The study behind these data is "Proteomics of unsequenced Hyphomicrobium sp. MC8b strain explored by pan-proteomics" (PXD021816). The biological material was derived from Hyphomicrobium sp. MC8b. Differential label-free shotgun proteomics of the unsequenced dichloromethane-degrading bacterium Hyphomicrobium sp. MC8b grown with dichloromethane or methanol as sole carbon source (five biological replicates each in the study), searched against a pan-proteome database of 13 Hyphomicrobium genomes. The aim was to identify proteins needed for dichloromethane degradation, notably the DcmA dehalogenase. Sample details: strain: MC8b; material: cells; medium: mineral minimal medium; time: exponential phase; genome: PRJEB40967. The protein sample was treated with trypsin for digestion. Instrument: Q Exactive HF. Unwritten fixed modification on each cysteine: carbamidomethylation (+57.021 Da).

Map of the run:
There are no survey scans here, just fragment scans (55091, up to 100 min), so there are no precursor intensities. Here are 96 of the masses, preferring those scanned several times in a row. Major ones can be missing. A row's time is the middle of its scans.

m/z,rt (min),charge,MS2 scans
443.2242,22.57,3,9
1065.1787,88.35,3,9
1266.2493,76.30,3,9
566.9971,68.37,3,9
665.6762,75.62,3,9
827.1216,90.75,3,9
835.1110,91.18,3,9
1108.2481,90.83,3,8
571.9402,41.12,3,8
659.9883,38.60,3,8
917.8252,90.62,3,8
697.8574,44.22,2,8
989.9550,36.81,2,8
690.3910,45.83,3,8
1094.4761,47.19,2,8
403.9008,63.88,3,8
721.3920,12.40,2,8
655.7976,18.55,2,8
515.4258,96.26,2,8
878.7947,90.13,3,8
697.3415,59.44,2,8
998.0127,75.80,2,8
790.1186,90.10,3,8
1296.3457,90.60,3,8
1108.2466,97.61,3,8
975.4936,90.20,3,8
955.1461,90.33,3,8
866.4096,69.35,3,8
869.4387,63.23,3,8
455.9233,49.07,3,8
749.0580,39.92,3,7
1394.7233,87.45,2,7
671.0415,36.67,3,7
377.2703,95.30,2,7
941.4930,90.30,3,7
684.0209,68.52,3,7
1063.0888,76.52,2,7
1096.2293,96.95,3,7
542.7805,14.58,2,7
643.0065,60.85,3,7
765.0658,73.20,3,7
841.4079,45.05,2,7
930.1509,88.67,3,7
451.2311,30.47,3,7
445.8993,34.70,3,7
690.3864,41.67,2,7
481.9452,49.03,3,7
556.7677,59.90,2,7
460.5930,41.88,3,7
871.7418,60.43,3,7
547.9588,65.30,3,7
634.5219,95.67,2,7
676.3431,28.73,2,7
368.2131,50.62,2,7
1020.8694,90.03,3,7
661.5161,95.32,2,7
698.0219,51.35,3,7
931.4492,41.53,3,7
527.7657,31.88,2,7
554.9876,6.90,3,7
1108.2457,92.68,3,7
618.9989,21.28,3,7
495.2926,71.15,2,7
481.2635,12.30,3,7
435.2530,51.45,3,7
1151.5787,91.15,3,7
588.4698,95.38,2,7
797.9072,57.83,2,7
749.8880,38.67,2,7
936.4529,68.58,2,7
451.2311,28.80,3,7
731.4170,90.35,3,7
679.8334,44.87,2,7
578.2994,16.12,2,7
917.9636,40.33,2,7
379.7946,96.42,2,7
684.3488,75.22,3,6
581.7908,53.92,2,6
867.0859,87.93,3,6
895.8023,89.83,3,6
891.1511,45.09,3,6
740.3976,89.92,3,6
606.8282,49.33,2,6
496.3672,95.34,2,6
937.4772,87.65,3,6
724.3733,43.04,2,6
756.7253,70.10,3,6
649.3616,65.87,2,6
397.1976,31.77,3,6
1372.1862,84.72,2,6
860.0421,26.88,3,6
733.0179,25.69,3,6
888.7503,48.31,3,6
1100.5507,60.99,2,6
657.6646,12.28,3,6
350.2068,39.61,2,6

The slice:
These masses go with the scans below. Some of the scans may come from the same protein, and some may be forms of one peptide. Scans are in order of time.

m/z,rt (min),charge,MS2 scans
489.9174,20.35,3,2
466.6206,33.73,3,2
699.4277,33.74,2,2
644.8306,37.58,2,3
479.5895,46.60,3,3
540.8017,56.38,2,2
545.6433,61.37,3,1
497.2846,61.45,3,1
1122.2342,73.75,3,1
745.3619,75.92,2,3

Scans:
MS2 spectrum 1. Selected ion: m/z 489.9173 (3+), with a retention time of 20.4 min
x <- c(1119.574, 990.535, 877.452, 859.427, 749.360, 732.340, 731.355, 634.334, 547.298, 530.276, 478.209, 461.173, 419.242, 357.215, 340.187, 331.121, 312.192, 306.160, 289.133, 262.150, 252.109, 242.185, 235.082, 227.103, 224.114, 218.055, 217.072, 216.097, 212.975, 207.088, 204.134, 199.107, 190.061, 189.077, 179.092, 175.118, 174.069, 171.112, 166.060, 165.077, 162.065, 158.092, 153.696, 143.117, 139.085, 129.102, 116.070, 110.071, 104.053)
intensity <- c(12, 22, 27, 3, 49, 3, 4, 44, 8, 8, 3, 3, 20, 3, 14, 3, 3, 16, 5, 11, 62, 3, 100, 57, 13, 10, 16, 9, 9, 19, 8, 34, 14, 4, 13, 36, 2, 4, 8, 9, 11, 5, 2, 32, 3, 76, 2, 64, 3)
Ions assigned: y1 (175.118), y2 (306.160), y3 (419.242), y4 (547.298), y5 (634.334), y6 (749.360), y7 (877.452), y8 (990.535), y9 (1119.574), b2 (252.109), b4 (478.209), y1-NH3 (158.092), y2-NH3 (289.133), y4-NH3 (530.276), y6-H2O (731.355), y6-NH3 (732.340), b2-NH3 (235.082), b4-NH3 (461.173), a2 (224.114), internal-PE-CO (199.107), internal-SQ (216.097), internal-PE (227.103), internal-LK (242.185), internal-PEL (340.187), internal-LKD (357.215), Imm-M (104.053), Imm-H (110.071)
Likeliest peptide: NHPELKDSQIMR
How sure: 99%
Source protein: Putative cytoplasmic protein (HYPDE_36638, N0B632, Hyphomicrobium denitrificans)

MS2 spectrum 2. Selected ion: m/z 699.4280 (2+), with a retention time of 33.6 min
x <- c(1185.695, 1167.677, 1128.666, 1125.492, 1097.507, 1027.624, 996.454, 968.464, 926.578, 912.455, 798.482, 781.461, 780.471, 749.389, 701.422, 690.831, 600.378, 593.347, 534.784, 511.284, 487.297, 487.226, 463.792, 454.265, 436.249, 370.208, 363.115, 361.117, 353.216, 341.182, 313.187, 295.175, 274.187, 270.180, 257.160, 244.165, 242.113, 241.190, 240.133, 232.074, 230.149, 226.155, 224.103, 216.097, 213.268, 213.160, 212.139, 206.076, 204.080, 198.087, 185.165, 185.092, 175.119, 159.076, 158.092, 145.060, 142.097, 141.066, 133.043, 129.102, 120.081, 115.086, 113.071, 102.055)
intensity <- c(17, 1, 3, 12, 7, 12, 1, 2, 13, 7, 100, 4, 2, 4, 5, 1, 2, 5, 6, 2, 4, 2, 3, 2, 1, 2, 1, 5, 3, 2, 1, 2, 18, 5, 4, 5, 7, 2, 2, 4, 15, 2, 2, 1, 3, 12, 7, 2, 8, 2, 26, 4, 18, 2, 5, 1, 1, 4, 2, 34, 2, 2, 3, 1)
Ions assigned: y1 (175.119), y4 (487.297), y6 (701.422), y8 (926.578), y8^2 (463.792), y9 (1027.624), y10 (1128.666), y11 (1185.695), y11^2 (593.347), b2 (213.160), b3 (270.180), b6 (600.378), y1-NH3 (158.092), y7-NH3 (781.461), y11-H2O (1167.677), b4-H2O (353.216), b5-H2O (454.265), a2 (185.165), internal-GT-H2O (141.066), internal-GT (159.076), internal-TK-H2O (212.139), internal-KP (226.155), internal-TK (230.149), internal-IAQ (313.187), internal-PTIAQ (511.284)
Likeliest peptide: LVGTTKPTIAQIR
How sure: 99%
Source protein: Putative cytoplasmic protein (HYPDE_36638, N0B632, Hyphomicrobium denitrificans)
Apparently also in the isolation window: GSADRYFQAEVR, charge 2, m/z 699.84; its peaks: b2 (145.060), b3 (216.097), y2 (274.187), b5 (487.226), y6 (749.389), y7 (912.455), b9 (996.454), b10 (1125.492)

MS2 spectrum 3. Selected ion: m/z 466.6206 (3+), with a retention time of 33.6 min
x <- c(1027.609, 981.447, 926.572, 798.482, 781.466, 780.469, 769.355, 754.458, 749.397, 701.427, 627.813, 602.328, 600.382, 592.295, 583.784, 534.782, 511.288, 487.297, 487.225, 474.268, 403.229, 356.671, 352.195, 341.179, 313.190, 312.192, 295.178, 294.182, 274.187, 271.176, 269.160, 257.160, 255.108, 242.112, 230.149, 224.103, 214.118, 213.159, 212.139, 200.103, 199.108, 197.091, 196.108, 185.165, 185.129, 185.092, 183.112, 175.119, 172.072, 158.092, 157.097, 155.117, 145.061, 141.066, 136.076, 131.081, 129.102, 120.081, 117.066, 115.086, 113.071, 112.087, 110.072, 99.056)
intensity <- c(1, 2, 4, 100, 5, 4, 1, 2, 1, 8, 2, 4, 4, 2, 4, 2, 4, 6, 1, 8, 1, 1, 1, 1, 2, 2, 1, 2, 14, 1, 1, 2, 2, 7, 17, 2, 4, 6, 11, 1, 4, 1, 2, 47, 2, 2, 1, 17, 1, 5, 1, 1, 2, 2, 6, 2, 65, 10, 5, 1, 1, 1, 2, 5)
The same neutral mass as scan 2, at another charge and at about the same time. Recurring here: that scan's b2, y1, y4, y6, y8 and y9.
Ions assigned: y1 (175.119), y4 (487.297), y6 (701.427), y8 (926.572), y9 (1027.609), b2 (213.159), b8 (798.482), y1-NH3 (158.092), y2-NH3 (271.176), y7-NH3 (781.466), b8-H2O (780.469), a2 (185.165), internal-VG-CO (129.102), internal-VG (157.097), internal-IA (185.129), internal-PT (199.108), internal-AQ (200.103), internal-TK-H2O (212.139), internal-TK (230.149), internal-PTI-H2O (294.182), internal-PTI (312.192), internal-PTIAQ (511.288), Imm-R-NH3 (112.087)
Likeliest peptide: LVGTTKPTIAQIR
How sure: 99%
Source protein: Putative cytoplasmic protein (HYPDE_36638, N0B632, Hyphomicrobium denitrificans)
Apparently also in the isolation window: GSADRYFQAEVR, charge 3, m/z 466.90; its peaks: b2 (145.061), y2 (274.187), y3 (403.229), y4 (474.268), b5 (487.225), y6 (749.397)

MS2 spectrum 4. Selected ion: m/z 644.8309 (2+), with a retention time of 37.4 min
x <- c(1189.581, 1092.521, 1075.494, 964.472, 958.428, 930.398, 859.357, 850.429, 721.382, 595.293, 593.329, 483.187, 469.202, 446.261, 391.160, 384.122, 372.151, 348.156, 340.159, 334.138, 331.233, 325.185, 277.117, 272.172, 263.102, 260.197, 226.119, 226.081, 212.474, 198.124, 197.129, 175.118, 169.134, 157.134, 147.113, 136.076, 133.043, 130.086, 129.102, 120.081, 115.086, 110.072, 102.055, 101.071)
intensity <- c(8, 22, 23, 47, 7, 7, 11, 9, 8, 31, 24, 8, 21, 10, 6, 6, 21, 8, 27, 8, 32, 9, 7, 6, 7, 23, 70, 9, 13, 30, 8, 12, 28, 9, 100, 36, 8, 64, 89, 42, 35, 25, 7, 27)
Ions assigned: y1 (147.113), y2 (260.197), y3 (331.233), y4 (446.261), y5 (593.329), y6 (721.382), y7 (850.429), y8 (964.472), y9 (1092.521), y10 (1189.581), y10^2 (595.293), b2 (197.129), b3 (325.185), b8 (958.428), y1-H2O (129.102), y1-NH3 (130.086), y9-NH3 (1075.494), a2 (169.134), internal-PQ-CO (198.124), internal-PQ (226.119), internal-FD (263.102), internal-FDA (334.138), internal-PQN (340.159), internal-QNE (372.151), internal-QFD (391.160), internal-PQNE (469.202), Imm-Q (101.071), Imm-E (102.055), Imm-F (120.081)
Likeliest peptide: VPQNEQFDAIK
How sure: 99%
Source protein: Predicted oxidoreductase (SAMN04488557_0075, A0A1I7MTR6, Hyphomicrobium facile)

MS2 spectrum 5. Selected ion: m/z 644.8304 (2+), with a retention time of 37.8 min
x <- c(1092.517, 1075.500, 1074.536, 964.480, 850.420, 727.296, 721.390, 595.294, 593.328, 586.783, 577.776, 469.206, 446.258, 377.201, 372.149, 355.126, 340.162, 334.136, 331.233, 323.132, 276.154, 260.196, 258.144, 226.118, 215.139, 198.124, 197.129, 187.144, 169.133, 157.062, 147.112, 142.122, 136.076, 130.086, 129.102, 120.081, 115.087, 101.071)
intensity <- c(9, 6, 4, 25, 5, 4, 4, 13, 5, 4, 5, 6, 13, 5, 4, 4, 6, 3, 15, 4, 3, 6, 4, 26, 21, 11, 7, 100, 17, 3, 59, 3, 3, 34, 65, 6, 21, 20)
The same precursor as scan 4 and at about the same time. The peaks in common include scan 4's y3, y4, y5, y6, y7, y8, y9 and y10^2.
Ions assigned: y1 (147.112), y2 (260.196), y3 (331.233), y4 (446.258), y5 (593.328), y6 (721.390), y7 (850.420), y8 (964.480), y9 (1092.517), y10^2 (595.294), b2 (197.129), y1-H2O (129.102), y1-NH3 (130.086), y9-H2O (1074.536), y9-NH3 (1075.500), y10-NH3^2 (586.783), a2 (169.133), internal-PQ-CO (198.124), internal-PQ (226.118), internal-FDA (334.136), internal-PQN (340.162), internal-QNE (372.149), internal-PQNE (469.206), Imm-Q (101.071), Imm-F (120.081)
Likeliest peptide: VPQNEQFDAIK
How sure: 99%
Source protein: Predicted oxidoreductase (SAMN04488557_0075, A0A1I7MTR6, Hyphomicrobium facile)

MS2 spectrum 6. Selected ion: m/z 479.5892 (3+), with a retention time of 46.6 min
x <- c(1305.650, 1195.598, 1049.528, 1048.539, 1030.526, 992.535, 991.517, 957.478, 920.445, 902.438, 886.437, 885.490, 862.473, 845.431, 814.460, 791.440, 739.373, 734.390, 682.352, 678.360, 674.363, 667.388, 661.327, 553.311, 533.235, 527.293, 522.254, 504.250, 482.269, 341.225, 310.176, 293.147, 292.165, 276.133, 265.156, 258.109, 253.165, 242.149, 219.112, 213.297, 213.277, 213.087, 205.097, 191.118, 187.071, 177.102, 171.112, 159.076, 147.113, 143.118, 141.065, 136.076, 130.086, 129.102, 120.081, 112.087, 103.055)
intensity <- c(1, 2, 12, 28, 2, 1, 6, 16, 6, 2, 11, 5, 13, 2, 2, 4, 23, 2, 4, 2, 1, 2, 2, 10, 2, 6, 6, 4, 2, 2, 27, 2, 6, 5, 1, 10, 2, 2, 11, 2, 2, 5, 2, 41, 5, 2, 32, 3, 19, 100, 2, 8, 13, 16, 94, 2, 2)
Ions assigned: y1 (147.113), y2 (310.176), y4 (522.254), y5 (678.360), y6 (791.440), y7 (862.473), y8 (991.517), y9 (1048.539), y10 (1195.598), b2 (171.112), b3 (242.149), y1-H2O (129.102), y1-NH3 (130.086), y2-H2O (292.165), y2-NH3 (293.147), y5-NH3 (661.327), y9-H2O (1030.526), a2 (143.118), internal-GE-CO (159.076), internal-FG-CO (177.102), internal-GE (187.071), internal-AF-CO (191.118), internal-FG (205.097), internal-PD (213.087), internal-AF (219.112), internal-GEA (258.109), internal-AFG (276.133), internal-LRPD (482.269), Imm-R-NH3 (112.087), Imm-F (120.081), Imm-Y (136.076)
Likeliest peptide: AVAFGEALRPDYK
How sure: 99%

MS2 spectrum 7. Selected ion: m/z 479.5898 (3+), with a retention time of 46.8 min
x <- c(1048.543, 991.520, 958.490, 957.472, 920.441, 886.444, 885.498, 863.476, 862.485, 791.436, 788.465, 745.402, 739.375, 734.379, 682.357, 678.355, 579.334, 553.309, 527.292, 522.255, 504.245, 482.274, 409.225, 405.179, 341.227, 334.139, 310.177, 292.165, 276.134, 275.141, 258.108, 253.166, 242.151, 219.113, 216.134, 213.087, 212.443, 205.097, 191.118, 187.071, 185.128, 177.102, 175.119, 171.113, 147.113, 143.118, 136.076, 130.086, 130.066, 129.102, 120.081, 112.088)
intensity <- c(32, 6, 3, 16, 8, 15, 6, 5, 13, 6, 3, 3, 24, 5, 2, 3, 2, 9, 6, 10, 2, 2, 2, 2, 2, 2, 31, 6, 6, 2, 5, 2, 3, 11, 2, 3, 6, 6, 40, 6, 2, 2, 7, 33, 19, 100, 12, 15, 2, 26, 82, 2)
The same precursor as scan 6 and at about the same time. Shared peaks include scan 6's y1, y2, y4, y5, y6, y7, y8 and y9.
Ions assigned: y1 (147.113), y2 (310.177), y4 (522.255), y5 (678.355), y6 (791.436), y7 (862.485), y8 (991.520), y9 (1048.543), b2 (171.113), b3 (242.151), y1-H2O (129.102), y1-NH3 (130.086), y2-H2O (292.165), y4-H2O (504.245), a2 (143.118), internal-FG-CO (177.102), internal-AL (185.128), internal-GE (187.071), internal-AF-CO (191.118), internal-FG (205.097), internal-PD (213.087), internal-AF (219.113), internal-GEA (258.108), internal-AFG (276.134), internal-FGE (334.139), internal-ALR (341.227), internal-AFGE (405.179), internal-LRPD (482.274), Imm-R-NH3 (112.088), Imm-F (120.081), Imm-Y (136.076)
Likeliest peptide: AVAFGEALRPDYK
How sure: 99%

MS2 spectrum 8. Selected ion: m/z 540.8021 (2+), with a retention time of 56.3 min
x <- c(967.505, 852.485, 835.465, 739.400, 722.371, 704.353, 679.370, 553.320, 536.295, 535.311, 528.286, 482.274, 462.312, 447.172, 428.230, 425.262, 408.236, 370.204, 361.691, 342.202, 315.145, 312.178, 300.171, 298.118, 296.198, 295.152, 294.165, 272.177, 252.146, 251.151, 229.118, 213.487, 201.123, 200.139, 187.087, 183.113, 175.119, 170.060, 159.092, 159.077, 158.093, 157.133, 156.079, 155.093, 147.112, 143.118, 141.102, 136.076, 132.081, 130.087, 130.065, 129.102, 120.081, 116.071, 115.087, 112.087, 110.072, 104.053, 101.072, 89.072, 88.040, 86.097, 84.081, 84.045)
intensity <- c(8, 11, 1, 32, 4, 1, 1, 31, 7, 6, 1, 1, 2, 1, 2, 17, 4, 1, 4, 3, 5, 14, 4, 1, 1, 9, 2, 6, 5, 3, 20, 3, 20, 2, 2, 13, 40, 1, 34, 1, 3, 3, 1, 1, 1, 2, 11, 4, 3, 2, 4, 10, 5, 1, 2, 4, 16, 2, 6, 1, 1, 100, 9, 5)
Ions assigned: y1 (175.119), y2 (312.178), y3 (425.262), y4 (553.320), y5 (739.400), y5^2 (370.204), y6 (852.485), y7 (967.505), b2 (229.118), b3 (342.202), b4 (528.286), y1-NH3 (158.093), y2-H2O (294.165), y2-NH3 (295.152), y3-NH3 (408.236), y4-H2O (535.311), y4-NH3 (536.295), y5-NH3 (722.371), y5-NH3^2 (361.691), y6-NH3 (835.465), a2 (201.123), internal-LH (251.151), internal-LW-CO (272.177), internal-LW (300.171), internal-WQ (315.145), internal-LWQ (428.230), Imm-Q-NH3 (84.045), Imm-L/I (86.097), Imm-D (88.040), Imm-Q (101.072), Imm-H (110.072), Imm-R-NH3 (112.087), Imm-W (159.092)
Likeliest peptide: LDLWQLHR
How sure: 70%
Other possibilities: IDLWQLHR, probability 30%
The I/L forms fit the peaks equally well.
Source protein: Predicted oxidoreductase (SAMN04488557_0075, A0A1I7MTR6, Hyphomicrobium facile)

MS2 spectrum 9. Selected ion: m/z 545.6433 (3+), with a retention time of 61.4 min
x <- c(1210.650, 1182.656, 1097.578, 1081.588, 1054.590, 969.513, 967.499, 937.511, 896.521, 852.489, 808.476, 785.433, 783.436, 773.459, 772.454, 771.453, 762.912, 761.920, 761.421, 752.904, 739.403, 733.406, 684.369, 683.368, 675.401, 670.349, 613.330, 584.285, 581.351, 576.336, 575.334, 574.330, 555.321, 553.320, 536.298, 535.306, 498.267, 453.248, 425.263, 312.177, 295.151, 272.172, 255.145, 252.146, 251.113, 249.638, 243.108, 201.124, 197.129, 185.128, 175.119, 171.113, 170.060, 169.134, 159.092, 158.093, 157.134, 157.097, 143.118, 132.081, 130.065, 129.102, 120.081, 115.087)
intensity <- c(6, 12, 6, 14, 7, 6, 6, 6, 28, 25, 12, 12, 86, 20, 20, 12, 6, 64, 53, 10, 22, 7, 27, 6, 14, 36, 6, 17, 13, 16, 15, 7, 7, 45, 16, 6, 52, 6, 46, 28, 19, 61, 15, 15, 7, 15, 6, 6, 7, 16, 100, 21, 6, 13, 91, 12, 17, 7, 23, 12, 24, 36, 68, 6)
Ions assigned: y1 (175.119), y2 (312.177), y3 (425.263), y4 (553.320), y5 (739.403), y6 (852.489), y7 (967.499), y10^2 (683.368), y12^2 (761.421), b2 (171.113), b5 (555.321), b7 (783.436), b8 (896.521), b10 (1210.650), y1-NH3 (158.093), y2-NH3 (295.151), y4-H2O (535.306), y4-NH3 (536.298), y12-NH3^2 (752.904), a2 (143.118), internal-GV-CO (129.102), internal-GV (157.097), Imm-W (159.092), y12^2 iso1 (761.920)
Likeliest peptide: LGVERLDLWQLHR
How sure: 99%
Source protein: Predicted oxidoreductase (SAMN04488557_0075, A0A1I7MTR6, Hyphomicrobium facile)
Apparently also in the isolation window: MPLNQVATVSVPEPR, charge 3, m/z 546.63; its peaks: y2 (272.172), y4 (498.267), b5 (584.285), y6 (684.369), y10 (1054.590), y11 (1182.656)

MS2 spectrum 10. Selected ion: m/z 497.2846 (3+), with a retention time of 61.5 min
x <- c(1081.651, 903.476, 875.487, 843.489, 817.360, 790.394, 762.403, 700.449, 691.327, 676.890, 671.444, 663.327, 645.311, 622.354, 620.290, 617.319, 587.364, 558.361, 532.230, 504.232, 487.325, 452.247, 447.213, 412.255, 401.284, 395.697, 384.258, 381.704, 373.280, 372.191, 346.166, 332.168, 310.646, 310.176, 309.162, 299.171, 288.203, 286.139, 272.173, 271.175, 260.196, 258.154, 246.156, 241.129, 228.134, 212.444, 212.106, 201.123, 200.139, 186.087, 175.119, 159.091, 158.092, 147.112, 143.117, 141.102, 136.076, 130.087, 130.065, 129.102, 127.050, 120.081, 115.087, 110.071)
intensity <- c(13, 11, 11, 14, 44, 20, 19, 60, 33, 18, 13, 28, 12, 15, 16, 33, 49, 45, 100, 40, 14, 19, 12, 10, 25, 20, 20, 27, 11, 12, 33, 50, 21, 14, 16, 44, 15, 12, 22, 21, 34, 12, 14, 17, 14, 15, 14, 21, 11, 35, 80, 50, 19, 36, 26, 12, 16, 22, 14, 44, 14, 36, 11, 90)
Ions assigned: y1 (175.119), y2 (288.203), y3 (401.284), y4 (587.364), y5 (700.449), y9 (1081.651), y11^2 (676.890), b2^2 (127.050), b5 (620.290), b5^2 (310.646), b6 (691.327), b6^2 (346.166), b7 (790.394), b7^2 (395.697), b8 (903.476), b8^2 (452.247), y1-NH3 (158.092), y2-NH3 (271.175), y3-NH3 (384.258), a6 (663.327), a7 (762.403), a8 (875.487), Imm-H (110.071), Imm-W (159.091)
Likeliest peptide: HDRPNAVLWILR
How sure: 50%
Other possibilities: HDRPNAVLWLLR, probability 50%
The I/L forms fit the peaks equally well.
Source protein: Putative cytoplasmic protein (HYPDE_36638, N0B632, Hyphomicrobium denitrificans)

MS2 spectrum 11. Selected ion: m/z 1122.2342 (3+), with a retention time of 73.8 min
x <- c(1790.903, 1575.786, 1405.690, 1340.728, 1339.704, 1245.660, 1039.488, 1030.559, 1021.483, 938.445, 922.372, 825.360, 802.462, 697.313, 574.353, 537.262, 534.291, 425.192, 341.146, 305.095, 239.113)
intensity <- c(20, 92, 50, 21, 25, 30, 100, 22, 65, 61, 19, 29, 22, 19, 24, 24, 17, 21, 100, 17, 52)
Ions assigned: y5 (574.353), y7 (802.462), y9 (1030.559), y11 (1245.660), y12 (1405.690), b2 (239.113), b3 (425.192), b7 (825.360), b8 (938.445), b9 (1039.488), b9-H2O (1021.483), internal-PQD (341.146), internal-PQDPV (537.262)
Likeliest peptide: THWNSAQLTPQDPVTLGLCSQIDLDAEVKK
How sure: 90%
Source protein: Putative cytoplasmic protein (HYPDE_36638, N0B632, Hyphomicrobium denitrificans)

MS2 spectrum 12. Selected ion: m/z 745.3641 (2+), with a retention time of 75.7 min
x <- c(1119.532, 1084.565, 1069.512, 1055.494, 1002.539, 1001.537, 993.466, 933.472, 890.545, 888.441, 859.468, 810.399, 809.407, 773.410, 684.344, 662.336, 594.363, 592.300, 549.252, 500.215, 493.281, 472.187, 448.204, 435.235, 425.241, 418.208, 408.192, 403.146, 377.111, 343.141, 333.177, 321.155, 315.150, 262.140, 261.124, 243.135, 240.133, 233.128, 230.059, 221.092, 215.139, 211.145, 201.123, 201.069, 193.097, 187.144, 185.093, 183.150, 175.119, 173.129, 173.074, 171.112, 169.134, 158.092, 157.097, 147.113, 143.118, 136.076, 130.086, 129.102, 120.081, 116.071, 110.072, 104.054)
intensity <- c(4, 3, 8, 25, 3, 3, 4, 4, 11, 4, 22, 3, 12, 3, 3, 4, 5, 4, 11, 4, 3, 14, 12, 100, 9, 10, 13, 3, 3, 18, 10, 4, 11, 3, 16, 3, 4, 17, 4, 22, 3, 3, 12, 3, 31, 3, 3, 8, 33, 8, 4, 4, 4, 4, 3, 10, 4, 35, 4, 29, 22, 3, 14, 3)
Ions assigned: none
Likeliest peptide: unidentified

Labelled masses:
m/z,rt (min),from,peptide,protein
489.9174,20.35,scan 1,NHPELKDSQIMR,Putative cytoplasmic protein (N0B632)
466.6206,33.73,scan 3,LVGTTKPTIAQIR,Putative cytoplasmic protein (N0B632)
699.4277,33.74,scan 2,LVGTTKPTIAQIR,Putative cytoplasmic protein (N0B632)
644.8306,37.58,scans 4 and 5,VPQNEQFDAIK,Predicted oxidoreductase (A0A1I7MTR6)
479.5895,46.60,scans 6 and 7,AVAFGEALRPDYK,-
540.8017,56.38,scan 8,LDLWQLHR (I or L uncertain),Predicted oxidoreductase (A0A1I7MTR6)
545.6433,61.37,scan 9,LGVERLDLWQLHR,Predicted oxidoreductase (A0A1I7MTR6)
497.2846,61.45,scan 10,HDRPNAVLWILR (I or L uncertain),Putative cytoplasmic protein (N0B632)
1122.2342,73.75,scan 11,THWNSAQLTPQDPVTLGLCSQIDLDAEVKK,Putative cytoplasmic protein (N0B632)
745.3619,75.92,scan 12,no label,-

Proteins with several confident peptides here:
- Scans 1, 2, 3, 10 and 11: 4 peptides of Putative cytoplasmic protein (HYPDE_36638, N0B632, Hyphomicrobium denitrificans). These scans cover residues 105-141 and 144-173 of its 261 residues.
- Scans 4, 5, 8 and 9: 3 peptides of Predicted oxidoreductase (SAMN04488557_0075, A0A1I7MTR6, Hyphomicrobium facile). These scans cover residues 123-135 and 140-150 of its 290 residues.